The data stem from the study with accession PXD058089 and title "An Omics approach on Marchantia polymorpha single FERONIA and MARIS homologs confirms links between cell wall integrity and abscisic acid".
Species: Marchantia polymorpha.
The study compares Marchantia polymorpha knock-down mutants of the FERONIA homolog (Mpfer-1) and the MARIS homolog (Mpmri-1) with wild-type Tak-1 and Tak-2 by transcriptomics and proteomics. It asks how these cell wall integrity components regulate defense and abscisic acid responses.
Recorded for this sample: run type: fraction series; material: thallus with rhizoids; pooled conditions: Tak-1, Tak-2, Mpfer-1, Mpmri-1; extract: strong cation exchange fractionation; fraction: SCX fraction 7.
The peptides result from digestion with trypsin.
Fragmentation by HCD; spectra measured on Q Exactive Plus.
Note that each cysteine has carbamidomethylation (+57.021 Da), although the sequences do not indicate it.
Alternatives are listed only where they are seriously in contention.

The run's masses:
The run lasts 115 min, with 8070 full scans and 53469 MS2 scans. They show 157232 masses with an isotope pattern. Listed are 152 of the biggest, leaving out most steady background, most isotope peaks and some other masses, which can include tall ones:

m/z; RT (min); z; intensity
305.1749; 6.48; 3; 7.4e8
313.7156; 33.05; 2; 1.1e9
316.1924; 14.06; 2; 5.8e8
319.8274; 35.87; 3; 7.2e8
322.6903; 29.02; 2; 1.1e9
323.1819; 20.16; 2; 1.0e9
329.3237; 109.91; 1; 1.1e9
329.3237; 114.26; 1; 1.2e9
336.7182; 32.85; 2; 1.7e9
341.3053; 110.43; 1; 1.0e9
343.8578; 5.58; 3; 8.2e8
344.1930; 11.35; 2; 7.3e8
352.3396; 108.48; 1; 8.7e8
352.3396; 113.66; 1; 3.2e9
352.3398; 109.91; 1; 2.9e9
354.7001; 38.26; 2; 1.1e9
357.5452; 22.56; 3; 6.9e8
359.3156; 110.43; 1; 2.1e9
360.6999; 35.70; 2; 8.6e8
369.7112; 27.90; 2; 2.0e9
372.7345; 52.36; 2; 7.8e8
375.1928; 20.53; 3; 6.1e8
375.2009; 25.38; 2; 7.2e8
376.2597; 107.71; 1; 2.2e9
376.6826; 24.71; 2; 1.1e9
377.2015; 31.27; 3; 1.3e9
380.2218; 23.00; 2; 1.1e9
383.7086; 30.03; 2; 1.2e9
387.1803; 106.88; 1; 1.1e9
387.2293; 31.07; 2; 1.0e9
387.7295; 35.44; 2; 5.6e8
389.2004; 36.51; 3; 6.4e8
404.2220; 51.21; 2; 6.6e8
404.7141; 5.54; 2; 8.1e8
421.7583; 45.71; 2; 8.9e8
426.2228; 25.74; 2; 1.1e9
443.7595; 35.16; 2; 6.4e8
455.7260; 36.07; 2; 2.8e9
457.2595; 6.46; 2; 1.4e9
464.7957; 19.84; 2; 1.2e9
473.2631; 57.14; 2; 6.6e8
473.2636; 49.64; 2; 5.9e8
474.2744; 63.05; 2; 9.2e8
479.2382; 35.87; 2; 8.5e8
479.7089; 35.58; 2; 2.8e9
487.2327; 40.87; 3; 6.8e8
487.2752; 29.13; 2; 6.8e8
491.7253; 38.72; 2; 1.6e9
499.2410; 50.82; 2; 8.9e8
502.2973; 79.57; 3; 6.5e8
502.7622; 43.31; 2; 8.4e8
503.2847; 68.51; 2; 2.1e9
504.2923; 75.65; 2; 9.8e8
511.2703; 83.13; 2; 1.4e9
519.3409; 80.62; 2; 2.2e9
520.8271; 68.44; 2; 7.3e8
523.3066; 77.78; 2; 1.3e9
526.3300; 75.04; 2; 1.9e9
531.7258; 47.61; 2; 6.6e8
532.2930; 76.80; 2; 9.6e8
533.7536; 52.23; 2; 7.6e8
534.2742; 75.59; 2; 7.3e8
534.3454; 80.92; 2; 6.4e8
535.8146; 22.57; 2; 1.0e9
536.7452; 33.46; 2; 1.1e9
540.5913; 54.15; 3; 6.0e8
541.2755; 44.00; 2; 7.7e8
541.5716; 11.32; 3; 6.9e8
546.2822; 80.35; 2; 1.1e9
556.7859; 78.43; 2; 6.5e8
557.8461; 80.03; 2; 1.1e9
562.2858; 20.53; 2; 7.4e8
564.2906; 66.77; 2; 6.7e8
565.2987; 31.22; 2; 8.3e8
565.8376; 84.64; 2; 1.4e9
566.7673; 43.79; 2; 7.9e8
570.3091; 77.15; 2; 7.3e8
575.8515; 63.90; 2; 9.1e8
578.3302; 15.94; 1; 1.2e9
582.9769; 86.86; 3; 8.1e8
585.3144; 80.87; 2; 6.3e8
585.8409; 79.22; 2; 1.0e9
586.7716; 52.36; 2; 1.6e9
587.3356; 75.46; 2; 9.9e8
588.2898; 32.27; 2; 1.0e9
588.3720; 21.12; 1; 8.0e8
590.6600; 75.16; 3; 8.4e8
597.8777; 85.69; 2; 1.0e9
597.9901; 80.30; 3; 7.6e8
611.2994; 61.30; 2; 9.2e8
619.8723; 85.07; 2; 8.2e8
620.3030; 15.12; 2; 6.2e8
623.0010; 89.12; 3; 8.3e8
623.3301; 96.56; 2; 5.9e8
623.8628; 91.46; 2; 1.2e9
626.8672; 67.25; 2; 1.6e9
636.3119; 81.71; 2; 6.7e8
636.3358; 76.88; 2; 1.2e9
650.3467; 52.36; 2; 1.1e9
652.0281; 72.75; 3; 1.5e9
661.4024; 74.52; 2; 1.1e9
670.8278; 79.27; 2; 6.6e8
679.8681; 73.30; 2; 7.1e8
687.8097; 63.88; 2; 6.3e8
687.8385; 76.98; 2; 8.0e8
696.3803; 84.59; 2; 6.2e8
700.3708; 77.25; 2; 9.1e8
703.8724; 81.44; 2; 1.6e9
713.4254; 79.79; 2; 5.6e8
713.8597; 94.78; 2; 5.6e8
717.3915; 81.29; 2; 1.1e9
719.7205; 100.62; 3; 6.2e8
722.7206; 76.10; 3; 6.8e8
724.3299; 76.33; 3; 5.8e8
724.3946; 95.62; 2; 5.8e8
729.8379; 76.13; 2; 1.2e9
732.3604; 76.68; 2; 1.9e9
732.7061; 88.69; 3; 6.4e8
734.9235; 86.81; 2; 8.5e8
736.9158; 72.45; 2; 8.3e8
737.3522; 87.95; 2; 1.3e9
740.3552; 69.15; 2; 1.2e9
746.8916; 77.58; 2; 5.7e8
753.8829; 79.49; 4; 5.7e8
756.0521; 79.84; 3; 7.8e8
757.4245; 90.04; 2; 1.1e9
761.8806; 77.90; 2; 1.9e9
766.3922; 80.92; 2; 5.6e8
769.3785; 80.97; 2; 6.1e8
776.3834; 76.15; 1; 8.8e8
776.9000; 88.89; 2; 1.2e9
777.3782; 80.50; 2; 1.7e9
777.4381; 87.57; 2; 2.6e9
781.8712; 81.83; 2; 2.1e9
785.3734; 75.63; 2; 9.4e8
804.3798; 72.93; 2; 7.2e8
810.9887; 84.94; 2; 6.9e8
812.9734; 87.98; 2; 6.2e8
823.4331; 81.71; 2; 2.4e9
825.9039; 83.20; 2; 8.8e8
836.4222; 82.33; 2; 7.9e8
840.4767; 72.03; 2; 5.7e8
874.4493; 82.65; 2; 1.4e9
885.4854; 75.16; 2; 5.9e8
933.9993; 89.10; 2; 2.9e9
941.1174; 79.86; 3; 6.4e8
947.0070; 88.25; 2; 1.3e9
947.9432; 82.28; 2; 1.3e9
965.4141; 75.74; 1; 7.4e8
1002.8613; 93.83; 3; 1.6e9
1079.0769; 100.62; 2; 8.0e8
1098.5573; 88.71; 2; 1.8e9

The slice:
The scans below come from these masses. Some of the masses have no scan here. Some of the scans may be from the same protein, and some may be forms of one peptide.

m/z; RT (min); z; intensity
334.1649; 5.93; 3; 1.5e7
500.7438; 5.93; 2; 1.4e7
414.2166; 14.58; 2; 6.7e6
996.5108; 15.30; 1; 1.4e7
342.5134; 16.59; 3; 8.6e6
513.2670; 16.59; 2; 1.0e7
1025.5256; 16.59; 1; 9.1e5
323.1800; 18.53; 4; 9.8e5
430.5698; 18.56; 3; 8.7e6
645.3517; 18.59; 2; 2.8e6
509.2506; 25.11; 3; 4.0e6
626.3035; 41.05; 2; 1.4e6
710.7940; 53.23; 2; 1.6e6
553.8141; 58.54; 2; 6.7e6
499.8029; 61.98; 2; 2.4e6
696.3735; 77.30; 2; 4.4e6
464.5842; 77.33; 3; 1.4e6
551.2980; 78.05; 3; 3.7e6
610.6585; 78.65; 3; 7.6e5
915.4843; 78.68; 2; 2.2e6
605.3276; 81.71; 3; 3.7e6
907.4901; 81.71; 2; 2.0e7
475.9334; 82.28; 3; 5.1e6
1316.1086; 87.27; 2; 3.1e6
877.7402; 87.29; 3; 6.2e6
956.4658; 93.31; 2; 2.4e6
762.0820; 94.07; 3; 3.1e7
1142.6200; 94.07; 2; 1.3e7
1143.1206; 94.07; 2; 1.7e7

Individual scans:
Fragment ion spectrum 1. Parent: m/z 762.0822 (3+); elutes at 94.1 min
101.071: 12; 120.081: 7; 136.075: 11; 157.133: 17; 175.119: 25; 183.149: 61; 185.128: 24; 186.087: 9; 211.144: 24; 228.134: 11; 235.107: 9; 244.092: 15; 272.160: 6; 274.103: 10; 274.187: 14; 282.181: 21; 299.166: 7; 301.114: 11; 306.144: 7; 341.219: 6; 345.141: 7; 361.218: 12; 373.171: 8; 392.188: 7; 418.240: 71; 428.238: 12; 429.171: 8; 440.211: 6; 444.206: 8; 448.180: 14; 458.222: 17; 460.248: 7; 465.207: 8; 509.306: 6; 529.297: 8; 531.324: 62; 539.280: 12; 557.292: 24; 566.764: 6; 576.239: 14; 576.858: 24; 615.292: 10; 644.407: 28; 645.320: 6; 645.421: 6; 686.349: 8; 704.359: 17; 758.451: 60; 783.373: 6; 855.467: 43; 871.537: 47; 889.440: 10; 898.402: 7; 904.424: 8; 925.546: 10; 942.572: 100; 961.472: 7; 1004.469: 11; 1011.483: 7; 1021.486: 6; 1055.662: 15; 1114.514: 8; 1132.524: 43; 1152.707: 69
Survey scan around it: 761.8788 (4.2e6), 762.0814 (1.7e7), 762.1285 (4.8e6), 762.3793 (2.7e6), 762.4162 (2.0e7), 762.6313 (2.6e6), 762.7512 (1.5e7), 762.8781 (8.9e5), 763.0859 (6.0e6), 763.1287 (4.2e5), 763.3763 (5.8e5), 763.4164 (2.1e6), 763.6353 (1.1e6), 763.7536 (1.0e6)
Top candidate: LASGEVFGQDQPIALNLLGSVR
Estimated confidence: 0.99
Other contenders: none found
Protein: malate dehydrogenase (NADP(+)) (MARPO_0031s0108, A0A2R6X7Q8)
Fragment annotation: 942.57 [y9+] | 418.24 [y4+] | 1152.71 [y11+] | 531.32 [y5+] | 183.15 [internal PI-CO] | 758.45 [y7+] | 871.54 [y8+] | 855.47 [y16-H2O++] | 1132.52 [b11+] | 644.41 [y6+] | 175.12 [y1+] | 557.29 [b6+] | 185.13 [b2+] | 576.86 [y11++] | 211.14 [internal PI] | 282.18 [internal PIA] | 704.36 [b7+] | 157.13 [a2+] | 458.22 [b5+] | 244.09 [internal QD] | 1055.66 [y10+] | 448.18 [internal FGQD] | 274.19 [y2+] | 101.07 [Q immonium] | 539.28 [b6-H2O+] | 361.22 [y3+] | 228.13 [internal LN] | 301.11 [internal GQD] | 1004.47 [b10+] | 274.10 [internal SGE] | 925.55 [y9-NH3+] | 889.44 [b9+] | 186.09 [internal GQ] | 529.30 [a6+] | 429.17 [internal GQDQ] | 1114.51 [b11-H2O+] | 373.17 [internal SGEV] | 686.35 [b7-H2O+] | 120.08 [F immonium] | 345.14 [internal ASGE] | 341.22 [internal LNL] | 509.31 [internal PIALN] | 440.21 [b5-H2O+] | 272.16 [b3+]

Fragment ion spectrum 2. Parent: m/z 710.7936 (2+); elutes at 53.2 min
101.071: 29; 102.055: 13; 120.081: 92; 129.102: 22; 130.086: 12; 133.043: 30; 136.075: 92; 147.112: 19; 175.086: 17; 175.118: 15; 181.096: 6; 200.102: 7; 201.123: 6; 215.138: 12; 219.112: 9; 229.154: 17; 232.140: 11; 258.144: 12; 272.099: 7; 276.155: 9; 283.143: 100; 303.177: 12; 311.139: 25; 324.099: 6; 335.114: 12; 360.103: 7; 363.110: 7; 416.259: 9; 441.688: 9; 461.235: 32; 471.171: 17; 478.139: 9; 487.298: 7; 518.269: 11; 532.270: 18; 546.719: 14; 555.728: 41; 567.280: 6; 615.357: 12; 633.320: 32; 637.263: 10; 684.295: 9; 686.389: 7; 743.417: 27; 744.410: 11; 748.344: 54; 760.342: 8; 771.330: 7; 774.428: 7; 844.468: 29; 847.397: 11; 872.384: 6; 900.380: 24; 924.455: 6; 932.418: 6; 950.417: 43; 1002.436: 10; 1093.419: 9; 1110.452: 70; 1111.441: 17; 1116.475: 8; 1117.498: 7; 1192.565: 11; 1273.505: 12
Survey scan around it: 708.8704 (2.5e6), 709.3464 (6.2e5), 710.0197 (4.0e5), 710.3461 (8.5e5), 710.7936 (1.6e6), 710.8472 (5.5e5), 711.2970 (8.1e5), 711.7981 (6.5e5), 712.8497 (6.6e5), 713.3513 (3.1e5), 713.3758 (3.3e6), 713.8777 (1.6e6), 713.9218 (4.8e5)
Top candidate: FYCW[Oxidation]DTAGQEK
Estimated confidence: 0.90
Other contenders: none found
Protein: GTP-binding nuclear protein (MARPO_0055s0058, A0A2R6WVA3)
Fragment annotation: 283.14 [a2+] | 120.08 [F immonium] | 136.08 [Y immonium] | 1110.45 [y9+] | 748.34 [y7+] | 950.42 [y8+] | 555.73 [y9++] | 461.24 [y4+] | 633.32 [y6+] | 133.04 [C(cam) immonium] | 101.07 [Q immonium] | 311.14 [b2+] | 129.10 [y1-H2O+] | 147.11 [y1+] | 532.27 [y5+] | 471.17 [b3+] | 546.72 [y9-H2O++] | 102.06 [E immonium] | 1273.51 [y10+] | 335.11 [internal CW[Oxidation]-CO] | 130.09 [y1-NH3+] | 258.14 [y2-H2O+] | 637.26 [y10++] | 478.14 [internal CW[Oxidation]D] | 1093.42 [y9-NH3+] | 276.16 [y2+] | 363.11 [internal CW[Oxidation]] | 324.10 [internal YC] | 932.42 [y8-H2O+]

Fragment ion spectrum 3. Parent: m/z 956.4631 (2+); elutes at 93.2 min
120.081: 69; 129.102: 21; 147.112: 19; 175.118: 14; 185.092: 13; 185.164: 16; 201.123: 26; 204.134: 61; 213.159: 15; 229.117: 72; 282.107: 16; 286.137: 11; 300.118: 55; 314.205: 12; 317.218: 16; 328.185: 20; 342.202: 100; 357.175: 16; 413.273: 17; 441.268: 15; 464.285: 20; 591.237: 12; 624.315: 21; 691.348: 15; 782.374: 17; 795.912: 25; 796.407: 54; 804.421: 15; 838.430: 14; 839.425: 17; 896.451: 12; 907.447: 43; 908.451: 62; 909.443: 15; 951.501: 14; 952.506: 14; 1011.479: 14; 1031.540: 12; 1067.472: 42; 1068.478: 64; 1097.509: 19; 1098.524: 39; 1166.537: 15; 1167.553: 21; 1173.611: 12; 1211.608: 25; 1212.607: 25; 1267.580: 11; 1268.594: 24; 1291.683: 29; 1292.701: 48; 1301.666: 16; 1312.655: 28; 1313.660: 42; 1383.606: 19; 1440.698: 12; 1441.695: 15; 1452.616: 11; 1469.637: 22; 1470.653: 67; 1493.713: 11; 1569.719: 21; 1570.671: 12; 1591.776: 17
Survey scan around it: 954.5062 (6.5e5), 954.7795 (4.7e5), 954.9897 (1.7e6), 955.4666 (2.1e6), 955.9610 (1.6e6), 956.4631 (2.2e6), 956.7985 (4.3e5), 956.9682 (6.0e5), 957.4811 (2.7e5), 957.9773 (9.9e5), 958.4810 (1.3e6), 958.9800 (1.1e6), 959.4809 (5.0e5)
Top candidate: IDIVSDTVCPWCFIGK at M+2
Estimated confidence: 0.99
Other contenders: none found
Protein: DSBA-like thioredoxin domain-containing protein (AXG93_3546s1110, A0A176WS30)
Fragment annotation: 342.20 [b3+] | 229.12 [b2+] | 120.08 [F immonium] | 1068.48 [y8+ M+1] | 908.45 [y7+ M+1] | 204.13 [y2+] | 907.45 [y7+] | 1067.47 [y8+] | 201.12 [a2+] | 1268.59 [b11-H2O+] | 1469.64 [y12+] | 129.10 [y1-H2O+] | 624.32 [y5+] | 464.29 [y4+] | 328.19 [internal DIV] | 147.11 [y1+] | 413.27 [a4+] | 317.22 [y3+] | 441.27 [b4+] | 1166.54 [y9+] | 591.24 [internal PWCF] | 314.21 [a3+] | 1452.62 [y12-NH3+] | 1267.58 [y10+]

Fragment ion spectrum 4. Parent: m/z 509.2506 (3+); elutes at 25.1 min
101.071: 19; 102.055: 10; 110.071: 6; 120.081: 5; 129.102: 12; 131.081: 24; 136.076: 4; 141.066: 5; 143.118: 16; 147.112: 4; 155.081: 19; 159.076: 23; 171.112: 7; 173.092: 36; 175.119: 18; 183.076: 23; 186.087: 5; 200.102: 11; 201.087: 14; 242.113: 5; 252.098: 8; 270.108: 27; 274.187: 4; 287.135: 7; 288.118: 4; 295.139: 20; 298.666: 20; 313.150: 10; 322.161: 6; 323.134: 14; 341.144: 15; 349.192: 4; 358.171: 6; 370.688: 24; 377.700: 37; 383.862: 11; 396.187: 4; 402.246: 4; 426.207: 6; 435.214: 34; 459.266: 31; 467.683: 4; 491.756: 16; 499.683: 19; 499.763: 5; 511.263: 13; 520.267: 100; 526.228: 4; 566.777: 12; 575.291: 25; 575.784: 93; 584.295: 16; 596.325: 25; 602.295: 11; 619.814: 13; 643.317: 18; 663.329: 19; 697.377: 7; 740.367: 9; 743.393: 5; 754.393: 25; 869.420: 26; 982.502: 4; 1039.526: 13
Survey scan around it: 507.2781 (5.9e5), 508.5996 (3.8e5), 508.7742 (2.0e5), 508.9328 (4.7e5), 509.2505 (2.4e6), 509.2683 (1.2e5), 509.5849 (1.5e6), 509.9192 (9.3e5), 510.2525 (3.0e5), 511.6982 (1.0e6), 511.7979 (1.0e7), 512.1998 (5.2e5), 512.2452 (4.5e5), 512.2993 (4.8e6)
Top candidate: EASAQGLDGTHGQVR
Estimated confidence: 0.99
Other contenders: none found
Protein: Rhodanese domain-containing protein (Mp_4g02090, A0AAF6B5E6)
Fragment annotation: 520.27 [y10++] | 575.78 [y11-NH3++] | 377.70 [y7++] | 173.09 [a2+] | 435.21 [y8++] | 459.27 [y4+] | 270.11 [b3-H2O+] | 869.42 [y8+] | 575.29 [y11-H2O++] | 754.39 [y7+] | 596.33 [y5+] | 131.08 [internal AS-CO] | 183.08 [b2-H2O+] | 159.08 [internal AS] | 298.67 [y5++] | 663.33 [y13++] | 101.07 [Q immonium] | 175.12 [y1+] | 491.76 [y9++] | 143.12 [internal GL-CO] | 584.30 [y11++] | 341.14 [b4-H2O+] | 201.09 [b2+] | 619.81 [y12++] | 511.26 [y10-H2O++] | 1039.53 [y10+] | 200.10 [internal AQ] | 102.06 [a1+] | 697.38 [y6+] | 171.11 [internal GL] | 287.14 [internal SAQ] | 110.07 [H immonium] | 426.21 [y8-H2O++] | 358.17 [internal ASAQ] | 186.09 [internal QG] | 141.07 [internal AS-H2O] | 402.25 [y3+] | 526.23 [b6-H2O+] | 274.19 [y2+] | 349.19 [y6++] | 288.12 [b3+] | 982.50 [y9+]

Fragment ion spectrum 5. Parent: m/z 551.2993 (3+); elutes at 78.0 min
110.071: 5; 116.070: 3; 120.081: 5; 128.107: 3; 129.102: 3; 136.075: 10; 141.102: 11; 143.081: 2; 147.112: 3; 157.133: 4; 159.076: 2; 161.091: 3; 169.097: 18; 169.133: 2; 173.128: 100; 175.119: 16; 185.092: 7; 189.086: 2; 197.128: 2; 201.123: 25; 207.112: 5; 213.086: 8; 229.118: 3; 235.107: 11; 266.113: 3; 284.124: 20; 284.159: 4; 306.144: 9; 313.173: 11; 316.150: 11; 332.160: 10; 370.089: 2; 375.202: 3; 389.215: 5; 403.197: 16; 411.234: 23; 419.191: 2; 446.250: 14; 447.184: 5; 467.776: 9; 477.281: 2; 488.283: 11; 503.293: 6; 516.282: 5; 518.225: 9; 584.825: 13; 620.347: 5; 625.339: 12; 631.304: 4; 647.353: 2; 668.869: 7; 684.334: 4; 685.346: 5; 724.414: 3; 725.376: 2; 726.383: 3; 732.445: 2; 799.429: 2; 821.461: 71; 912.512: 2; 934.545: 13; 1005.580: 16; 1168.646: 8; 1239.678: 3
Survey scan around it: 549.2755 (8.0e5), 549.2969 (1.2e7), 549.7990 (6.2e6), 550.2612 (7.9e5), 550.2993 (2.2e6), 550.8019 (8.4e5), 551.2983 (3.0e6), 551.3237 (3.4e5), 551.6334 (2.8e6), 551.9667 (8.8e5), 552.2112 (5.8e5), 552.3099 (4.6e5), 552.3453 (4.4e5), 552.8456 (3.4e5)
Top candidate: SIDPAYALPVHVVDR
Estimated confidence: 0.99
Other contenders: none found
Protein: Geranylgeranyl transferase type-2 subunit beta (AXG93_613s1110, A0A176VKL8)
Fragment annotation: 173.13 [a2+] | 821.46 [y7+] | 201.12 [b2+] | 411.23 [y7++] | 284.12 [internal DPA] | 169.10 [internal PA] | 1005.58 [y9+] | 403.20 [internal PAYA] | 175.12 [y1+] | 446.25 [y12+++] | 584.83 [y10++] | 934.55 [y8+] | 625.34 [y5+] | 316.15 [b3+] | 141.10 [internal PA-CO] | 235.11 [internal AY] | 313.17 [y5++] | 488.28 [y4+] | 332.16 [internal PAY] | 136.08 [Y immonium] | 306.14 [internal AYA] | 467.78 [y8++] | 213.09 [internal DP] | 1168.65 [y10+] | 668.87 [y12++] | 185.09 [internal DP-CO] | 503.29 [y9++] | 516.28 [internal PAYAL] | 110.07 [H immonium] | 620.35 [y11++] | 389.22 [y3+] | 447.18 [internal DPAY] | 207.11 [internal AY-CO] | 724.41 [y6+] | 1239.68 [y11+] | 229.12 [internal ID] | 726.38 [y13++] | 647.35 [internal PVHVVD] | 197.13 [internal PV] | 169.13 [internal PV-CO]

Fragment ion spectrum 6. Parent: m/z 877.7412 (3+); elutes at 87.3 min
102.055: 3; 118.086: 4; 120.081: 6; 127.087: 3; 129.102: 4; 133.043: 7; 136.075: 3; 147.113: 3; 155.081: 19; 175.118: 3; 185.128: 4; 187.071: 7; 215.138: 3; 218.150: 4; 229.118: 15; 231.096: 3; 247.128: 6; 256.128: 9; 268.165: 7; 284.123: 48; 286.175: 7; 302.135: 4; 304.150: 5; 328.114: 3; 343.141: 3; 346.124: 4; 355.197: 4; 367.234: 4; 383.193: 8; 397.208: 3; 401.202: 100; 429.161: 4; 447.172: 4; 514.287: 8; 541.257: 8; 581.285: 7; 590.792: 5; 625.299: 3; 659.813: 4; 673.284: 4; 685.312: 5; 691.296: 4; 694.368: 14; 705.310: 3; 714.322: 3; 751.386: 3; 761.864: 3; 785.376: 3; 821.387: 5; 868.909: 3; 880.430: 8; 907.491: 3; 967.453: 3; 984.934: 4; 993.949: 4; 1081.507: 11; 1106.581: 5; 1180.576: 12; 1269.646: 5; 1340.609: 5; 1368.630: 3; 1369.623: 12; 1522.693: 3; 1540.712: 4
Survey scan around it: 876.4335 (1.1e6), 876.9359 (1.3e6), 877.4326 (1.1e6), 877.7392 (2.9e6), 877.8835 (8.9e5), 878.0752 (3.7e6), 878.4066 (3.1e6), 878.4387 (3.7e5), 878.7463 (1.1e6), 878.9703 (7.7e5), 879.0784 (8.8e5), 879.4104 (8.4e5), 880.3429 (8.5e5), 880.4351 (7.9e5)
Top candidate: CVAHLIGESGGVCSITEDTMLPGEV
Estimated confidence: 0.99
Other contenders: none found
Protein: malate dehydrogenase (NADP(+)) (MARPO_0031s0108, A0A2R6X7Q8)
Fragment annotation: 401.20 [y4+] | 284.12 [internal PGE] | 155.08 [internal PG] | 229.12 [y2-H2O+] | 694.37 [b6+] | 1180.58 [b12+] | 1081.51 [b11+] | 880.43 [b8+] | 514.29 [y5+] | 383.19 [y4-H2O+] | 541.26 [b11++] | 187.07 [internal GE] | 133.04 [a1+] | 581.29 [b5+] | 268.17 [internal LPG] | 247.13 [y2+] | 304.15 [y3+] | 1340.61 [b13+] | 590.79 [b12++] | 821.39 [b16++] | 447.17 [internal TEDT] | 346.12 [internal TED] | 118.09 [y1+] | 1540.71 [b15+] | 993.95 [b19++] | 984.93 [b19-H2O++] | 231.10 [internal TE] | 705.31 [b14-H2O++] | 328.11 [internal TED-H2O] | 397.21 [internal LPGE] | 714.32 [b14++] | 215.14 [internal IT] | 761.86 [b15-H2O++] | 102.06 [E immonium] | 127.09 [internal PG-CO] | 751.39 [b7+]

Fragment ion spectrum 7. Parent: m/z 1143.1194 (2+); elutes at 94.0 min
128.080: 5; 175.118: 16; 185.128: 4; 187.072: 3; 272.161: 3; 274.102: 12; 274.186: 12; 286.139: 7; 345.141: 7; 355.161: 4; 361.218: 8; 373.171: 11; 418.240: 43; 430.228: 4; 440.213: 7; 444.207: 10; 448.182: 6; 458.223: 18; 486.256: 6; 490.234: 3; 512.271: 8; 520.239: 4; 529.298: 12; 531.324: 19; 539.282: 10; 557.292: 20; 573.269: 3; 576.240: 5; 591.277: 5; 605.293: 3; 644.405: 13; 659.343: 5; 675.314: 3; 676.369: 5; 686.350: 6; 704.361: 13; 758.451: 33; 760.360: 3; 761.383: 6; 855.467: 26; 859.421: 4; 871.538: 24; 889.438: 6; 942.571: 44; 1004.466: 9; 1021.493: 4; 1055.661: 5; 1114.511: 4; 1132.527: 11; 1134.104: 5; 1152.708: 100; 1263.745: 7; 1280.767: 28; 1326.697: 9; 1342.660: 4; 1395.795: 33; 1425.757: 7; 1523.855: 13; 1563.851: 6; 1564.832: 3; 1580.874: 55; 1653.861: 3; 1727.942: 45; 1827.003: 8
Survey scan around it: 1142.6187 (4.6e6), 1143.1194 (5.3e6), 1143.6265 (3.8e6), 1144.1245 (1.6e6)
Top candidate: LASGEVFGQDQPIALNLLGSVR at M+1
Estimated confidence: 0.99
Other contenders: none found
Protein: malate dehydrogenase (NADP(+)) (MARPO_0031s0108, A0A2R6X7Q8)
Fragment annotation: 1152.71 [y11+] | 1580.87 [y15+] | 1727.94 [y16+] | 942.57 [y9+] | 418.24 [y4+] | 758.45 [y7+] | 1395.80 [y13+] | 1280.77 [y12+] | 855.47 [y16-H2O++] | 871.54 [y8+] | 557.29 [b6+] | 531.32 [y5+] | 458.22 [b5+] | 175.12 [y1+] | 1523.86 [y14+] | 704.36 [b7+] | 644.41 [y6+] | 274.19 [y2+] | 274.10 [internal SGE] | 529.30 [a6+] | 373.17 [internal SGEV] | 1132.53 [b11+] | 539.28 [b6-H2O+] | 1004.47 [b10+] | 1827.00 [y17+] | 361.22 [y3+] | 440.21 [b5-H2O+] | 1263.75 [y12-NH3+] | 345.14 [internal ASGE] | 286.14 [internal GEV] | 889.44 [b9+] | 686.35 [b7-H2O+] | 1563.85 [y15-NH3+] | 448.18 [internal FGQD] | 761.38 [b8+] | 1055.66 [y10+] | 1134.10 [precursor-NH3++] | 676.37 [a7+] | 430.23 [a5+] | 185.13 [b2+] | 1342.66 [b13+] | 1114.51 [b11-H2O+] | 272.16 [b3+] | 187.07 [internal GE]

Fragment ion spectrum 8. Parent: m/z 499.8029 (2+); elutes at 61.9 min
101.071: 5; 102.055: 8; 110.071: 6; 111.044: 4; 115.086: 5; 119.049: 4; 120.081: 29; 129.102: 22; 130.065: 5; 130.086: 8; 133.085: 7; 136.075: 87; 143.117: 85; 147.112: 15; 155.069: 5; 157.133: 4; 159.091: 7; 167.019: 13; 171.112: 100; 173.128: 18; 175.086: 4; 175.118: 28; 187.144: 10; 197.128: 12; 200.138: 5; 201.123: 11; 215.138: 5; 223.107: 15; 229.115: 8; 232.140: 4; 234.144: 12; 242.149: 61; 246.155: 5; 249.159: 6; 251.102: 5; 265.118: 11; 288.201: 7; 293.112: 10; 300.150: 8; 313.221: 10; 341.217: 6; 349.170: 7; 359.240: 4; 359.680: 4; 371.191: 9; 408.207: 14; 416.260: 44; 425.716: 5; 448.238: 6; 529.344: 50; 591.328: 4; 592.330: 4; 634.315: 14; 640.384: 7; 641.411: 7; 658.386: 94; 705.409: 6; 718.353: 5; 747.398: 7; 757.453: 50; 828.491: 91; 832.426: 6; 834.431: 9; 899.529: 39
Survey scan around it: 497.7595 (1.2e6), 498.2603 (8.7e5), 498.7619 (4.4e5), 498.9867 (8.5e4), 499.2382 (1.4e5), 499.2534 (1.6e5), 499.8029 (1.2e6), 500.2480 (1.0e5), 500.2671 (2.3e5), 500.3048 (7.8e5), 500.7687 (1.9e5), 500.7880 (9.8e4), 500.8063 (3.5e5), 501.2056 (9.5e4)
Top candidate: VAAVELGLAR
Estimated confidence: 0.99
Other contenders: none found
Protein: Kinesin motor domain-containing protein (AXG93_638s1310, A0A176W645)
Fragment annotation: 171.11 [b2+] | 658.39 [y6+] | 828.49 [y8+] | 143.12 [a2+] | 242.15 [b3+] | 529.34 [y5+] | 757.45 [y7+] | 416.26 [y4+] | 899.53 [y9+] | 175.12 [y1+] | 313.22 [a4+] | 371.19 [internal AAVE] | 102.06 [E immonium] | 341.22 [b4+] | 246.16 [y2+] | 359.24 [y3+]

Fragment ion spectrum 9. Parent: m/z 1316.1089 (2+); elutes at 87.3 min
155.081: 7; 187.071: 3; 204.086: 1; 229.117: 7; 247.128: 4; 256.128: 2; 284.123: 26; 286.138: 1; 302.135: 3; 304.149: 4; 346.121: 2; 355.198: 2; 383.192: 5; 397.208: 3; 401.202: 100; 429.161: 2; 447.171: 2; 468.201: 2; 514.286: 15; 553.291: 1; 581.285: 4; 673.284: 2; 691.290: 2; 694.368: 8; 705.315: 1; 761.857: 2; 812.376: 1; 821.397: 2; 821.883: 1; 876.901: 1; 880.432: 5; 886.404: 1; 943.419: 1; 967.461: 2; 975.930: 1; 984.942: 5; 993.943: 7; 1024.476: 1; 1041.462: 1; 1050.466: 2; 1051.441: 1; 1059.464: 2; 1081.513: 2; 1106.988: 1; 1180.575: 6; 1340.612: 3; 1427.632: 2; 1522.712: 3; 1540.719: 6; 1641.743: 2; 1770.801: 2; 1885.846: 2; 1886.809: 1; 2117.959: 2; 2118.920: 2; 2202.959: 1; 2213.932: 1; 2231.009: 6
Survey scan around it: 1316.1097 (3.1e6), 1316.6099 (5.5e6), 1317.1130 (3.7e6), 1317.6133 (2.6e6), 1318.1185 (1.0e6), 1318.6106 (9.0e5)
Same neutral mass as scan 6, in a different charge state and at about the same time. Shared peaks include that scan's b13+, b15+, b16++, b19++, y2+, y3+, y4+ and y5+.
Top candidate: CVAHLIGESGGVCSITEDTMLPGEV
Estimated confidence: 0.99
Other contenders: none found
Protein: malate dehydrogenase (NADP(+)) (MARPO_0031s0108, A0A2R6X7Q8)
Fragment annotation: 401.20 [y4+] | 284.12 [internal PGE] | 514.29 [y5+] | 694.37 [b6+] | 155.08 [internal PG] | 229.12 [y2-H2O+] | 993.94 [b19++] | 1180.58 [b12+] | 2231.01 [b21+] | 1540.72 [b15+] | 383.19 [y4-H2O+] | 880.43 [b8+] | 984.94 [b19-H2O++] | 304.15 [y3+] | 247.13 [y2+] | 581.29 [b5+] | 1340.61 [b13+] | 187.07 [internal GE] | 397.21 [internal LPGE] | 1522.71 [b15-H2O+] | 468.20 [b4+] | 967.46 [b9+] | 1770.80 [b17+] | 1050.47 [b20-H2O++] | 1081.51 [b11+] | 1885.85 [b18+] | 821.40 [b16++] | 1059.46 [b20++] | 1427.63 [b14+] | 346.12 [internal TED] | 447.17 [internal TEDT] | 761.86 [b15-H2O++] | 286.14 [y3-H2O+] | 812.38 [b16-H2O++] | 553.29 [a5+] | 876.90 [b17-H2O++] | 943.42 [b18++] | 705.32 [b14-H2O++] | 1024.48 [b10+]

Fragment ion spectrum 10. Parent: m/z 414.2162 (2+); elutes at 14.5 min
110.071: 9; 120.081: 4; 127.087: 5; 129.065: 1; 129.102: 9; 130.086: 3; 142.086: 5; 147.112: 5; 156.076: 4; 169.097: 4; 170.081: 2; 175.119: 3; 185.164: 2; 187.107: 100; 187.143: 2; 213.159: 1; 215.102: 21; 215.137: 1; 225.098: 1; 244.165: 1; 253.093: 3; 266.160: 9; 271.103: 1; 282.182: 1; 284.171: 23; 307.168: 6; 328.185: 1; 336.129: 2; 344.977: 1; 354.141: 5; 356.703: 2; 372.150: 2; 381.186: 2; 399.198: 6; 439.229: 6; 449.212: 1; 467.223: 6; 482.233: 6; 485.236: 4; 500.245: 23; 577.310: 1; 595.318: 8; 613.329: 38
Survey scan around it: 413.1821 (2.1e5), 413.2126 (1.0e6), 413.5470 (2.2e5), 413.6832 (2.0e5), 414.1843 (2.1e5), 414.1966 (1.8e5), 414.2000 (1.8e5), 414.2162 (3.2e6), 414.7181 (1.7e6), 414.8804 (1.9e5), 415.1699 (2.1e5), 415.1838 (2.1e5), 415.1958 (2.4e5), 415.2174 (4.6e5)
Top candidate: DVITDHK
Estimated confidence: 0.99
Other contenders: none found
Protein: malate dehydrogenase (NADP(+)) (MARPO_0031s0108, A0A2R6X7Q8)
Fragment annotation: 187.11 [a2+] | 613.33 [y5+] | 284.17 [y2+] | 500.25 [y4+] | 215.10 [b2+] | 110.07 [H immonium] | 266.16 [y2-H2O+] | 129.10 [y1-H2O+] | 595.32 [y5-H2O+] | 482.23 [y4-H2O+] | 467.22 [internal ITDH] | 399.20 [y3+] | 307.17 [y5++] | 354.14 [internal TDH] | 147.11 [y1+] | 253.09 [internal DH] | 130.09 [y1-NH3+] | 185.16 [internal VI-CO] | 381.19 [y3-H2O+] | 356.70 [y6++] | 187.14 [internal IT-CO] | 336.13 [internal TDH-H2O] | 225.10 [internal DH-CO] | 215.14 [internal IT] | 213.16 [internal VI] | 328.19 [b3+]

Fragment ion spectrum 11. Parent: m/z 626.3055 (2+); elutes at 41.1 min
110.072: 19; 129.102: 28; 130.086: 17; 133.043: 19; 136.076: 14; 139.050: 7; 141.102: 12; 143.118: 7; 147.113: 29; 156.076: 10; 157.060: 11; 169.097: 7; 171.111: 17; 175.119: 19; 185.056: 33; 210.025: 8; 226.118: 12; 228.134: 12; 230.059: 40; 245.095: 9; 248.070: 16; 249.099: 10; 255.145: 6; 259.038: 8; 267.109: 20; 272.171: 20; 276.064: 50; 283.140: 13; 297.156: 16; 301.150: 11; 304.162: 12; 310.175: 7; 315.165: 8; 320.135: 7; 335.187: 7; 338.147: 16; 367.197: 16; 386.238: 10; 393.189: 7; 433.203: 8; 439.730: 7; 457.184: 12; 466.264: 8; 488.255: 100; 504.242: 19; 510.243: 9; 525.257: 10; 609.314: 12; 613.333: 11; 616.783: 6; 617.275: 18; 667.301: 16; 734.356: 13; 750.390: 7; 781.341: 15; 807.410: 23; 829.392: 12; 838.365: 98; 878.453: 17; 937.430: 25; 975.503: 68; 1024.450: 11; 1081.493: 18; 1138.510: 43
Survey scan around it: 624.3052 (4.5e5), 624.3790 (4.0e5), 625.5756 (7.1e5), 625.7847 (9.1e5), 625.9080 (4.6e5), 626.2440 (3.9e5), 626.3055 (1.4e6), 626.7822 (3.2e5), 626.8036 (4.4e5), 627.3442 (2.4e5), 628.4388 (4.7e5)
Top candidate: IGGSVGNYAEER
Estimated confidence: 0.90
Other contenders: none found
Protein: GTP cyclohydrolase 1 (AXG93_3507s1370, A0A176VH74)
Fragment annotation: 838.37 [y7+] | 1138.51 [y11+] | 937.43 [y8+] | 504.24 [y4+] | 175.12 [y1+] | 1081.49 [y10+] | 171.11 [b2+] | 667.30 [y5+] | 297.16 [b4-H2O+] | 781.34 [y6+] | 136.08 [Y immonium] | 228.13 [b3+] | 304.16 [y2+] | 1024.45 [y9+] | 301.15 [internal GGSV] | 315.17 [b4+] | 433.20 [y3+] | 143.12 [a2+]
Likely also present: CDPAGHFVGYK, charge 2, m/z 625.79; its peaks: 147.11 [y1+] | 276.06 [b2+] | 310.18 [y2+] | 367.20 [y3+] | 466.26 [y4+] | 613.33 [y5+] | 750.39 [y6+] | 807.41 [y7+] | 878.45 [y8+] | 975.50 [y9+]

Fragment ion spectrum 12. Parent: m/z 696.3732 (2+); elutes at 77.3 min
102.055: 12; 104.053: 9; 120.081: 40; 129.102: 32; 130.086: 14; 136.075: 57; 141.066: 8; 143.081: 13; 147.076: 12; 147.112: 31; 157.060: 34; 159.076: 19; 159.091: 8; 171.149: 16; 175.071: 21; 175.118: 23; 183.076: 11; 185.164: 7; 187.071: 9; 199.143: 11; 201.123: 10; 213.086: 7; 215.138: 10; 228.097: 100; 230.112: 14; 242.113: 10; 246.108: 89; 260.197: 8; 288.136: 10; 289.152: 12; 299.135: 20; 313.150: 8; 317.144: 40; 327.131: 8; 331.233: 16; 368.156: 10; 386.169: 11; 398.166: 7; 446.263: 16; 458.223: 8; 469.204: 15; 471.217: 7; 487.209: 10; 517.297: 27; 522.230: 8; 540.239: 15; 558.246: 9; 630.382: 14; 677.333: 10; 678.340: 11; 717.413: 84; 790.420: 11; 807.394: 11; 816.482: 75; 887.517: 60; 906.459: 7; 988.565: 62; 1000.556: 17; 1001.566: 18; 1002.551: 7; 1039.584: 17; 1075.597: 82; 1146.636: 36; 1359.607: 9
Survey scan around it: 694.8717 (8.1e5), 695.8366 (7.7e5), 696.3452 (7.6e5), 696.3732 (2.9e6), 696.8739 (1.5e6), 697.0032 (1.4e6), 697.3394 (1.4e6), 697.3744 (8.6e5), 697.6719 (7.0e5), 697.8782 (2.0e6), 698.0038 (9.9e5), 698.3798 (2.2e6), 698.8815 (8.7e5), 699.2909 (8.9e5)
Top candidate: SSAASTAVSIADAIK
Estimated confidence: 0.99
Other contenders: none found
Protein: malate dehydrogenase (NADP(+)) (MARPO_0031s0108, A0A2R6X7Q8)
Fragment annotation: 228.10 [b3-H2O+] | 246.11 [b3+] | 717.41 [y7+] | 1075.60 [y11+] | 816.48 [y8+] | 988.57 [y10+] | 887.52 [y9+] | 317.14 [b4+] | 1146.64 [y12+] | 157.06 [b2-H2O+] | 129.10 [y1-H2O+] | 147.11 [y1+] | 517.30 [y5+] | 175.07 [b2+] | 299.14 [b4-H2O+] | 159.08 [internal SA] | 446.26 [y4+] | 331.23 [y3+] | 230.11 [internal SAA] | 630.38 [y6+] | 130.09 [y1-NH3+] | 143.08 [internal AA] | 289.15 [a4+] | 147.08 [a2+] | 386.17 [b5-H2O+] | 201.12 [internal SI] | 487.21 [b6-H2O+] | 187.07 [internal AD] | 558.25 [b7-H2O+] | 260.20 [y2+] | 141.07 [internal SA-H2O]

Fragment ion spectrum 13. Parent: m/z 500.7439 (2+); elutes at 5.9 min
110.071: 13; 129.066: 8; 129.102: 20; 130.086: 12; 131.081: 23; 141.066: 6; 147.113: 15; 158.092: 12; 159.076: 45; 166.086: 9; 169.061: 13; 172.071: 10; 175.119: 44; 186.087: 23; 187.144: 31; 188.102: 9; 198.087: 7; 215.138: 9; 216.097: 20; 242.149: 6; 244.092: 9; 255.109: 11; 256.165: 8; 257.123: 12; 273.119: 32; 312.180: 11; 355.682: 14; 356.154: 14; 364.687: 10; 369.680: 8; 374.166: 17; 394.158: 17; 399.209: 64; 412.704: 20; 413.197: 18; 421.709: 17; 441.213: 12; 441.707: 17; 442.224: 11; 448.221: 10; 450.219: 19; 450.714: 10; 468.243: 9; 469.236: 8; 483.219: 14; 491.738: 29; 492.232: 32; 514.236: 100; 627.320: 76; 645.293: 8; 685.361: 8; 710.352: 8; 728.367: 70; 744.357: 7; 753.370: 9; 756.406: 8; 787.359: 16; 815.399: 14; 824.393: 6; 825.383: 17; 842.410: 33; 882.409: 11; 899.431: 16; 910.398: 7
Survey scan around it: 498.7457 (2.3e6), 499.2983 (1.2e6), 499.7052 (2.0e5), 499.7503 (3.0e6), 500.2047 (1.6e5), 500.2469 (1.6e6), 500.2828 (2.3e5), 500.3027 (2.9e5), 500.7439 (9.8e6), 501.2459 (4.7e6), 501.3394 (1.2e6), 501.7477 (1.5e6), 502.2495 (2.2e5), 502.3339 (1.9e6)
Top candidate: TGNTLDSHR
Estimated confidence: 0.99
Other contenders: none found
Protein: DSBA-like thioredoxin domain-containing protein (AXG93_3546s1110, A0A176WS30)
Fragment annotation: 514.24 [y4+] | 627.32 [y5+] | 728.37 [y6+] | 399.21 [y3+] | 159.08 [b2+] | 175.12 [y1+] | 842.41 [y7+] | 492.23 [precursor-NH3++] | 273.12 [b3+] | 187.14 [internal TL-CO] | 491.74 [precursor-H2O++] | 131.08 [a2+] | 412.70 [y7-H2O++] | 216.10 [internal NT] | 450.22 [y8++] | 413.20 [y7-NH3++] | 421.71 [y7++] | 374.17 [b4+] | 441.71 [y8-NH3++] | 825.38 [y7-NH3+] | 899.43 [y8+] | 355.68 [y6-H2O++] | 356.15 [b4-H2O+] | 110.07 [H immonium] | 441.21 [y8-H2O++] | 158.09 [y1-NH3+] | 312.18 [y2+] | 882.41 [y8-NH3+] | 255.11 [b3-H2O+] | 364.69 [y6++] | 172.07 [internal GN] | 188.10 [internal NT-CO] | 215.14 [internal TL] | 710.35 [y6-H2O+] | 469.24 [b5-H2O+] | 198.09 [internal NT-H2O] | 824.39 [y7-H2O+] | 141.07 [b2-H2O+]

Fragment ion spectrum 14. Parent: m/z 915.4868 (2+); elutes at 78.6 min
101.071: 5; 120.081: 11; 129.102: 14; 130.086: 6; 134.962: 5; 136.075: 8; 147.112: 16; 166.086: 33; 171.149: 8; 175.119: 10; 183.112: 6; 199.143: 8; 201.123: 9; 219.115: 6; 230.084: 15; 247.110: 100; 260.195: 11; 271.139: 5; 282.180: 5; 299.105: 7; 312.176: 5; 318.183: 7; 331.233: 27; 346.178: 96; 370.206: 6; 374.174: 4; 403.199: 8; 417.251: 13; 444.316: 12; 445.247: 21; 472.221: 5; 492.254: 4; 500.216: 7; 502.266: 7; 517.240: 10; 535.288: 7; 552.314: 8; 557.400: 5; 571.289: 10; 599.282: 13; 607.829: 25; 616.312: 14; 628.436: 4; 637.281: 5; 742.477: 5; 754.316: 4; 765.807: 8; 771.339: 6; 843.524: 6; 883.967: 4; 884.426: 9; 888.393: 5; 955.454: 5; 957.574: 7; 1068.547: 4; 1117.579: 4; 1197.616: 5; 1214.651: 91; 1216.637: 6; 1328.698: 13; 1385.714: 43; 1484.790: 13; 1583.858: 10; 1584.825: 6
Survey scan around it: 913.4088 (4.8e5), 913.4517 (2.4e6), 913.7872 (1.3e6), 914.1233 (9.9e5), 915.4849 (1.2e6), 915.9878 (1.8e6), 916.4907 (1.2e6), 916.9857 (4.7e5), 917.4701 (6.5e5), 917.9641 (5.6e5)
Top candidate: VM[Oxidation]VVGNPCNTNALIALK
Estimated confidence: 0.99
Other contenders: none found
Protein: malate dehydrogenase (NADP(+)) (MARPO_0031s0108, A0A2R6X7Q8)
Fragment annotation: 247.11 [b2+] | 346.18 [b3+] | 1214.65 [y11+] | 1385.71 [y13+] | 331.23 [y3+] | 607.83 [y11++] | 445.25 [b4+] | 147.11 [y1+] | 616.31 [b6+] | 129.10 [y1-H2O+] | 1484.79 [y14+] | 417.25 [a4+] | 599.28 [b6-NH3+] | 1328.70 [y12+] | 444.32 [y4+] | 260.20 [y2+] | 1583.86 [y15+] | 199.14 [internal VV] | 403.20 [internal M[Oxidation]VVG] | 552.31 [b6-CH4SO+] | 171.15 [internal VV-CO] | 502.27 [b5+] | 318.18 [a3+] | 957.57 [y9+] | 183.11 [b2-CH4SO+] | 370.21 [internal VVGN] | 130.09 [y1-NH3+] | 843.52 [y8+] | 219.12 [a2+] | 271.14 [internal VGN] | 557.40 [y5+] | 282.18 [b3-CH4SO+] | 1197.62 [y11-NH3+] | 742.48 [y7+] | 628.44 [y6+]

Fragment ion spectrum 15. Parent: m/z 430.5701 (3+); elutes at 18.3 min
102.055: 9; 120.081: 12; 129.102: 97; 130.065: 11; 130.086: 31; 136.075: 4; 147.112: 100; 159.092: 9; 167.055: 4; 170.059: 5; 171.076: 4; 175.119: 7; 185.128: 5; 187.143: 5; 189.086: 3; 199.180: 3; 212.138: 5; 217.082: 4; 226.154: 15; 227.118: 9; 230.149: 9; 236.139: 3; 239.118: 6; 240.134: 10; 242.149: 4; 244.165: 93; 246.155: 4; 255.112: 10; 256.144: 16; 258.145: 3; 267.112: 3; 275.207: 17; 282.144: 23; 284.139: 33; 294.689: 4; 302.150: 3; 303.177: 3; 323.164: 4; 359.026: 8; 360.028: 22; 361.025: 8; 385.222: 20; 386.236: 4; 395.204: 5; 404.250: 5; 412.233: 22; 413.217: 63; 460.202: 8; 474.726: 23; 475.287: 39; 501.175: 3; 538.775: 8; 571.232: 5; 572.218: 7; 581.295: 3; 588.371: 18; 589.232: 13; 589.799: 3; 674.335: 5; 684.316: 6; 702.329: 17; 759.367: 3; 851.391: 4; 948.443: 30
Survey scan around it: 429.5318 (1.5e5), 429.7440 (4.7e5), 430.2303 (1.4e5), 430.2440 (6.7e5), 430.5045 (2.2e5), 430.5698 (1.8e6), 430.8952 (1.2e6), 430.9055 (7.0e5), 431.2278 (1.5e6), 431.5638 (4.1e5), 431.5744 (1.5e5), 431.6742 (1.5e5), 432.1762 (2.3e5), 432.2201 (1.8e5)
Top candidate: KSEDELIAEKK
Estimated confidence: 0.98
Other contenders: none found
Protein: malate dehydrogenase (NADP(+)) (MARPO_0031s0108, A0A2R6X7Q8)
Fragment annotation: 147.11 [y1+] | 129.10 [y1-H2O+] | 475.29 [y4+] | 130.09 [y1-NH3+] | 588.37 [y5+] | 702.33 [b6+] | 275.21 [y2+] | 102.06 [E immonium] | 460.20 [b4+] | 572.22 [b5-NH3+] | 684.32 [b6-H2O+] | 404.25 [y3+] | 571.23 [b5-H2O+] | 674.34 [a6+] | 294.69 [y5++] | 386.24 [y3-H2O+]

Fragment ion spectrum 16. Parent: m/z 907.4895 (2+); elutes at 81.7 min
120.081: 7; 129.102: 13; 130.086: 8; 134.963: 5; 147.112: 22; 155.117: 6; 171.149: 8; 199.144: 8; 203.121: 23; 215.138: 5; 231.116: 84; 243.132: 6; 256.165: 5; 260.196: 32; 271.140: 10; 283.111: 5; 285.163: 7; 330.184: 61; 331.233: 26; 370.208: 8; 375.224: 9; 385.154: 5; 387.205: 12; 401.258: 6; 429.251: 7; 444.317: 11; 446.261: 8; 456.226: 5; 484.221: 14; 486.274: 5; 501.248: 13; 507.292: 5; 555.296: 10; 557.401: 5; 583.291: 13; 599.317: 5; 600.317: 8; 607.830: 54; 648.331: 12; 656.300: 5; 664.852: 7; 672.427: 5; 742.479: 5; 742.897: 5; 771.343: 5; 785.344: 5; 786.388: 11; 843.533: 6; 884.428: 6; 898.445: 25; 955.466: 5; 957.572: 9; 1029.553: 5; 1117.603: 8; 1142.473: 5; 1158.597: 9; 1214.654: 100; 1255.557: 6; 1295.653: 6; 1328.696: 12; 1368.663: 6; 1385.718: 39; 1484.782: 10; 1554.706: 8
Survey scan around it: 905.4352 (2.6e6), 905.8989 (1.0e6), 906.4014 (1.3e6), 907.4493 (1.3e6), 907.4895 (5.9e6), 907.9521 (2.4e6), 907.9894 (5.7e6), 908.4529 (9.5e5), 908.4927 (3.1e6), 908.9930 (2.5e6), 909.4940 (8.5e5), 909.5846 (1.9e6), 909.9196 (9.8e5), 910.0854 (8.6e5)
Against scan 14, this peptide measures about 15.99 Da lighter. Recurring here: that scan's y7+, y8+, y9+, y11+, y11++, y12+, y13+ and y14+. Moved by the same mass: scan 14's b2+ to 231.12, b3+ to 330.18, b4+ to 429.25, b5+ to 486.27, b6+ to 600.32.
Top candidate: VMVVGNPCNTNALIALK
Estimated confidence: 0.99
Other contenders: none found
Protein: malate dehydrogenase (NADP(+)) (MARPO_0031s0108, A0A2R6X7Q8)
Fragment annotation: 1214.65 [y11+] | 231.12 [b2+] | 330.18 [b3+] | 607.83 [y11++] | 1385.72 [y13+] | 260.20 [y2+] | 331.23 [y3+] | 203.12 [a2+] | 147.11 [y1+] | 129.10 [y1-H2O+] | 583.29 [b6-NH3+] | 387.21 [internal MVVG] | 1328.70 [y12+] | 444.32 [y4+] | 271.14 [internal VGN] | 1484.78 [y14+] | 957.57 [y9+] | 600.32 [b6+] | 171.15 [internal VV-CO] | 1117.60 [y10+] | 370.21 [internal VVGN] | 130.09 [y1-NH3+] | 199.14 [internal VV] | 429.25 [b4+] | 664.85 [y12++] | 401.26 [a4+] | 843.53 [y8+] | 742.48 [y7+] | 742.90 [y14++] | 486.27 [b5+] | 557.40 [y5+] | 599.32 [y11-NH3++] | 256.17 [internal VVG]

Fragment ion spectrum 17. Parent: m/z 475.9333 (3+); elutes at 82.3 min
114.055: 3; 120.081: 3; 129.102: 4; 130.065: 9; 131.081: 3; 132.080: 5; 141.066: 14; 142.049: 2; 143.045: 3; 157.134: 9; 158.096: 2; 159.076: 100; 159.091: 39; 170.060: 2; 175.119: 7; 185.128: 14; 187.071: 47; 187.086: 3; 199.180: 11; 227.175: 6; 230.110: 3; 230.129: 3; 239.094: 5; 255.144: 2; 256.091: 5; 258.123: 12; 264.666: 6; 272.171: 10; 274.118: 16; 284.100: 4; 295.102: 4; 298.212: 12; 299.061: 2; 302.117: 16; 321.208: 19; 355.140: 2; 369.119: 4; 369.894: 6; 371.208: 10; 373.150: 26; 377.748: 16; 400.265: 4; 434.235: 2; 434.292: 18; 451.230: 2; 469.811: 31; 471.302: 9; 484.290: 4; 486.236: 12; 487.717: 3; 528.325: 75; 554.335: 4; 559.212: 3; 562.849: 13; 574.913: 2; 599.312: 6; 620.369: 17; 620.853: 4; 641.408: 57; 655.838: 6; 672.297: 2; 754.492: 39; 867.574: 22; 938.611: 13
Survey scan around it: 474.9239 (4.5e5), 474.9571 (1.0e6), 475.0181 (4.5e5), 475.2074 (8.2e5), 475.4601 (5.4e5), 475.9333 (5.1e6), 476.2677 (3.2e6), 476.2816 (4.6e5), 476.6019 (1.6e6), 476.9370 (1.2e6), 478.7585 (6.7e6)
Top candidate: DADWALLIGAKPR
Estimated confidence: 0.99
Other contenders: none found
Protein: malate dehydrogenase (NADP(+)) (MARPO_0031s0108, A0A2R6X7Q8)
Fragment annotation: 159.08 [a2+] | 528.33 [y5+] | 641.41 [y6+] | 187.07 [b2+] | 159.09 [W immonium] | 754.49 [y7+] | 469.81 [y9++] | 373.15 [internal ADW] | 867.57 [y8+] | 321.21 [y6++] | 434.29 [y8++] | 620.37 [y11++] | 377.75 [y7++] | 185.13 [internal AL] | 562.85 [y10++] | 938.61 [y9+] | 258.12 [internal WA] | 298.21 [internal ALL] | 486.24 [internal DWAL] | 199.18 [internal LL-CO] | 371.21 [internal WAL] | 272.17 [y2+] | 157.13 [internal AL-CO] | 471.30 [y4+] | 175.12 [y1+] | 264.67 [y5++] | 227.18 [internal LL] | 400.27 [y3+] | 554.34 [y10-NH3++] | 484.29 [internal WALL] | 230.13 [internal WA-CO] | 559.21 [b5+] | 255.14 [y2-NH3+] | 672.30 [b6+]

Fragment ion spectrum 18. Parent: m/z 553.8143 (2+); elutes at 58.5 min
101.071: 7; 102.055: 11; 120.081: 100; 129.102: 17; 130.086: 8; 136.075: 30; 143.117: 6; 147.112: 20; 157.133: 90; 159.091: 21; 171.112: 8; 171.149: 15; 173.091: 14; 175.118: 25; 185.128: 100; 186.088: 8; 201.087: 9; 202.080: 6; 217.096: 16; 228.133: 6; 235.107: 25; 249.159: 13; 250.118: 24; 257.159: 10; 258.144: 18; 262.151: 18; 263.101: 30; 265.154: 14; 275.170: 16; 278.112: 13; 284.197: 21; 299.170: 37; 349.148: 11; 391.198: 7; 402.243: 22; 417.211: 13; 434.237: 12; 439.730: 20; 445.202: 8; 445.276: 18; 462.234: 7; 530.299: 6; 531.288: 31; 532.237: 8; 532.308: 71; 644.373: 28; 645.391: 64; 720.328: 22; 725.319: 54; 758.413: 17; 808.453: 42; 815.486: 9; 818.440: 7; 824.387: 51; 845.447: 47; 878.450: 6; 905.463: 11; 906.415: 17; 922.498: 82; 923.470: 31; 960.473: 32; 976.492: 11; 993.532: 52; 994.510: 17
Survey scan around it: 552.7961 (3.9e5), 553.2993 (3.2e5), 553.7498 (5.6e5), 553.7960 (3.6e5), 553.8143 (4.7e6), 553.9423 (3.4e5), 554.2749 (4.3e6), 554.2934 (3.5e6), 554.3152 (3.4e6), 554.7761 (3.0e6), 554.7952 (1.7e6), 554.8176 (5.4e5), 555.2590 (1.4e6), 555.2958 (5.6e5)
Top candidate: IANYISGLQK
Estimated confidence: 0.99
Other contenders: none found
Protein: Geranylgeranyl transferase type-2 subunit beta (AXG93_613s1110, A0A176VKL8)
Fragment annotation: 185.13 [b2+] | 157.13 [a2+] | 922.50 [y8+] | 532.31 [y5+] | 645.39 [y6+] | 993.53 [y9+] | 808.45 [y7+] | 299.17 [b3+] | 136.08 [Y immonium] | 250.12 [internal NY-CO] | 147.11 [y1+] | 445.28 [y4+] | 258.14 [y2-NH3+] | 129.10 [y1-H2O+] | 275.17 [y2+] | 278.11 [internal NY] | 434.24 [a4+] | 905.46 [y8-NH3+] | 349.15 [internal ANY] | 257.16 [y2-H2O+] | 186.09 [internal AN] | 171.11 [internal GL] | 445.20 [b4-NH3+] | 130.09 [y1-NH3+] | 391.20 [internal NYI] | 462.23 [b4+] | 101.07 [Q immonium] | 143.12 [internal GL-CO]
Likely also present: FDSNLENLR, charge 2, m/z 554.27; its peaks: 175.12 [y1+] | 263.10 [b2+] | 402.24 [y3+] | 531.29 [y4+] | 644.37 [y5+] | 758.41 [y6+] | 845.45 [y7+] | 960.47 [y8+]

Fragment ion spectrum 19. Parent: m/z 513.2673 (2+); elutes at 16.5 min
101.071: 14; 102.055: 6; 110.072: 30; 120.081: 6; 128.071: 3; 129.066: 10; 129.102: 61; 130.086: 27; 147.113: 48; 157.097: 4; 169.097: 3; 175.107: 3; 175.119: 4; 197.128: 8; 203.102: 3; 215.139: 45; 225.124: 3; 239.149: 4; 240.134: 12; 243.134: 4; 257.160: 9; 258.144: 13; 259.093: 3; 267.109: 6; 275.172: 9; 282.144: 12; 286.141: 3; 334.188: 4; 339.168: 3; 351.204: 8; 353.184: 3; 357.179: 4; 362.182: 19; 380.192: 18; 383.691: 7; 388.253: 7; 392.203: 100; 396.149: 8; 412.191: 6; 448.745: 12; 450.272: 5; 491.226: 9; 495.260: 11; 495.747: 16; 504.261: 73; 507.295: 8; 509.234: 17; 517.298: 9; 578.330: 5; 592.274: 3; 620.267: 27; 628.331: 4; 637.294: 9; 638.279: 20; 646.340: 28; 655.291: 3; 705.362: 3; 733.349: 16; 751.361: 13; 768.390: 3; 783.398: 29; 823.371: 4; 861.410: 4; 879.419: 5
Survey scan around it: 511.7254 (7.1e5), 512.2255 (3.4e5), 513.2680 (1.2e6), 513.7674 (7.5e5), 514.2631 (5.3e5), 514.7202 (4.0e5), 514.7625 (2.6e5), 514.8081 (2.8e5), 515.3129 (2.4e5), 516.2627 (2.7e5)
Top candidate: EIHEEIQK
Estimated confidence: 0.99
Other contenders: none found
Protein: DSBA-like thioredoxin domain-containing protein (AXG93_3546s1110, A0A176WS30)
Fragment annotation: 392.20 [y6++] | 504.26 [precursor-H2O++] | 129.10 [y1-H2O+] | 147.11 [y1+] | 215.14 [a2+] | 110.07 [H immonium] | 783.40 [y6+] | 646.34 [y5+] | 130.09 [y1-NH3+] | 620.27 [b5-H2O+] | 638.28 [b5+] | 362.18 [b3-H2O+] | 380.19 [b3+] | 509.23 [b4+] | 733.35 [b6-H2O+] | 101.07 [Q immonium] | 751.36 [b6+] | 258.14 [y2-NH3+] | 448.75 [y7++] | 517.30 [y4+] | 257.16 [y2-H2O+] | 275.17 [y2+] | 491.23 [b4-H2O+] | 396.15 [internal HEE] | 388.25 [y3+] | 383.69 [y6-NH3++] | 267.11 [internal HE] | 102.06 [a1+] | 879.42 [b7+] | 861.41 [b7-H2O+] | 243.13 [b2+] | 628.33 [y5-H2O+] | 225.12 [b2-H2O+] | 259.09 [internal EE]

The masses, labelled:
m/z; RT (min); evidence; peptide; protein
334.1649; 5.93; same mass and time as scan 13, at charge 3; TGNTLDSHR; DSBA-like thioredoxin domain-containing protein (A0A176WS30)
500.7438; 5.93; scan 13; TGNTLDSHR; DSBA-like thioredoxin domain-containing protein (A0A176WS30)
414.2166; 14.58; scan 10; DVITDHK; malate dehydrogenase (NADP(+)) (A0A2R6X7Q8)
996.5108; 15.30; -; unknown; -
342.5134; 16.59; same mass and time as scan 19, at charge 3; EIHEEIQK; DSBA-like thioredoxin domain-containing protein (A0A176WS30)
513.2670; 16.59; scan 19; EIHEEIQK; DSBA-like thioredoxin domain-containing protein (A0A176WS30)
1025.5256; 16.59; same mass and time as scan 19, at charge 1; EIHEEIQK; DSBA-like thioredoxin domain-containing protein (A0A176WS30)
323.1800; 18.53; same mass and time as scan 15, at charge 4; KSEDELIAEKK; malate dehydrogenase (NADP(+)) (A0A2R6X7Q8)
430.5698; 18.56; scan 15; KSEDELIAEKK; malate dehydrogenase (NADP(+)) (A0A2R6X7Q8)
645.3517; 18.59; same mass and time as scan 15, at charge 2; KSEDELIAEKK; malate dehydrogenase (NADP(+)) (A0A2R6X7Q8)
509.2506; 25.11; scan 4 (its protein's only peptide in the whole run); EASAQGLDGTHGQVR; Rhodanese domain-containing protein (A0AAF6B5E6) (rests on one peptide)
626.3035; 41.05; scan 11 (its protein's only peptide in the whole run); IGGSVGNYAEER; GTP cyclohydrolase 1 (A0A176VH74) (rests on one peptide)
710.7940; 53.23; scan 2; FYCW[Oxidation]DTAGQEK; GTP-binding nuclear protein (A0A2R6WVA3)
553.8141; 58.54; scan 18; IANYISGLQK; Geranylgeranyl transferase type-2 subunit beta (A0A176VKL8)
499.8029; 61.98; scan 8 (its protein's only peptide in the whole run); VAAVELGLAR; Kinesin motor domain-containing protein (A0A176W645) (rests on one peptide)
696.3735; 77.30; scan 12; SSAASTAVSIADAIK; malate dehydrogenase (NADP(+)) (A0A2R6X7Q8)
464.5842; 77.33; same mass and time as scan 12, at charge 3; SSAASTAVSIADAIK; malate dehydrogenase (NADP(+)) (A0A2R6X7Q8)
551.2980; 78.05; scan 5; SIDPAYALPVHVVDR; Geranylgeranyl transferase type-2 subunit beta (A0A176VKL8)
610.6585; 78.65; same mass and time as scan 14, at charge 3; VM[Oxidation]VVGNPCNTNALIALK; malate dehydrogenase (NADP(+)) (A0A2R6X7Q8)
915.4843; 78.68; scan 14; VM[Oxidation]VVGNPCNTNALIALK; malate dehydrogenase (NADP(+)) (A0A2R6X7Q8)
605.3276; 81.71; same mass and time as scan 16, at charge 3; VMVVGNPCNTNALIALK; malate dehydrogenase (NADP(+)) (A0A2R6X7Q8)
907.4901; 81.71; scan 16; VMVVGNPCNTNALIALK; malate dehydrogenase (NADP(+)) (A0A2R6X7Q8)
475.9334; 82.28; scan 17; DADWALLIGAKPR; malate dehydrogenase (NADP(+)) (A0A2R6X7Q8)
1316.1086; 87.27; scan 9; CVAHLIGESGGVCSITEDTMLPGEV; malate dehydrogenase (NADP(+)) (A0A2R6X7Q8)
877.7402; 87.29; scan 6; CVAHLIGESGGVCSITEDTMLPGEV; malate dehydrogenase (NADP(+)) (A0A2R6X7Q8)
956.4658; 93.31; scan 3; IDIVSDTVCPWCFIGK at M+2; DSBA-like thioredoxin domain-containing protein (A0A176WS30)
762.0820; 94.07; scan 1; LASGEVFGQDQPIALNLLGSVR; malate dehydrogenase (NADP(+)) (A0A2R6X7Q8)
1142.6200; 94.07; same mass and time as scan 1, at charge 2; LASGEVFGQDQPIALNLLGSVR; malate dehydrogenase (NADP(+)) (A0A2R6X7Q8)
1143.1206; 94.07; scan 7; LASGEVFGQDQPIALNLLGSVR at M+1; malate dehydrogenase (NADP(+)) (A0A2R6X7Q8)

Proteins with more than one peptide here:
- Scans 1, 6, 7, 9, 10, 12, 14, 15, 16 and 17: 7 peptides of malate dehydrogenase (NADP(+)) (MARPO_0031s0108, A0A2R6X7Q8). These scans cover residues 355-376, 411-423, 457-473, 538-544, 568-582 and 643-678 of its 678 residues.
- Scans 3, 13 and 19: 3 peptides of DSBA-like thioredoxin domain-containing protein (AXG93_3546s1110, A0A176WS30). These scans cover residues 8-23, 96-104 and 166-173 of its 212 residues.
- Scans 5 and 18: 2 peptides of Geranylgeranyl transferase type-2 subunit beta (AXG93_613s1110, A0A176VKL8). These scans cover residues 109-118 and 298-312 of its 319 residues.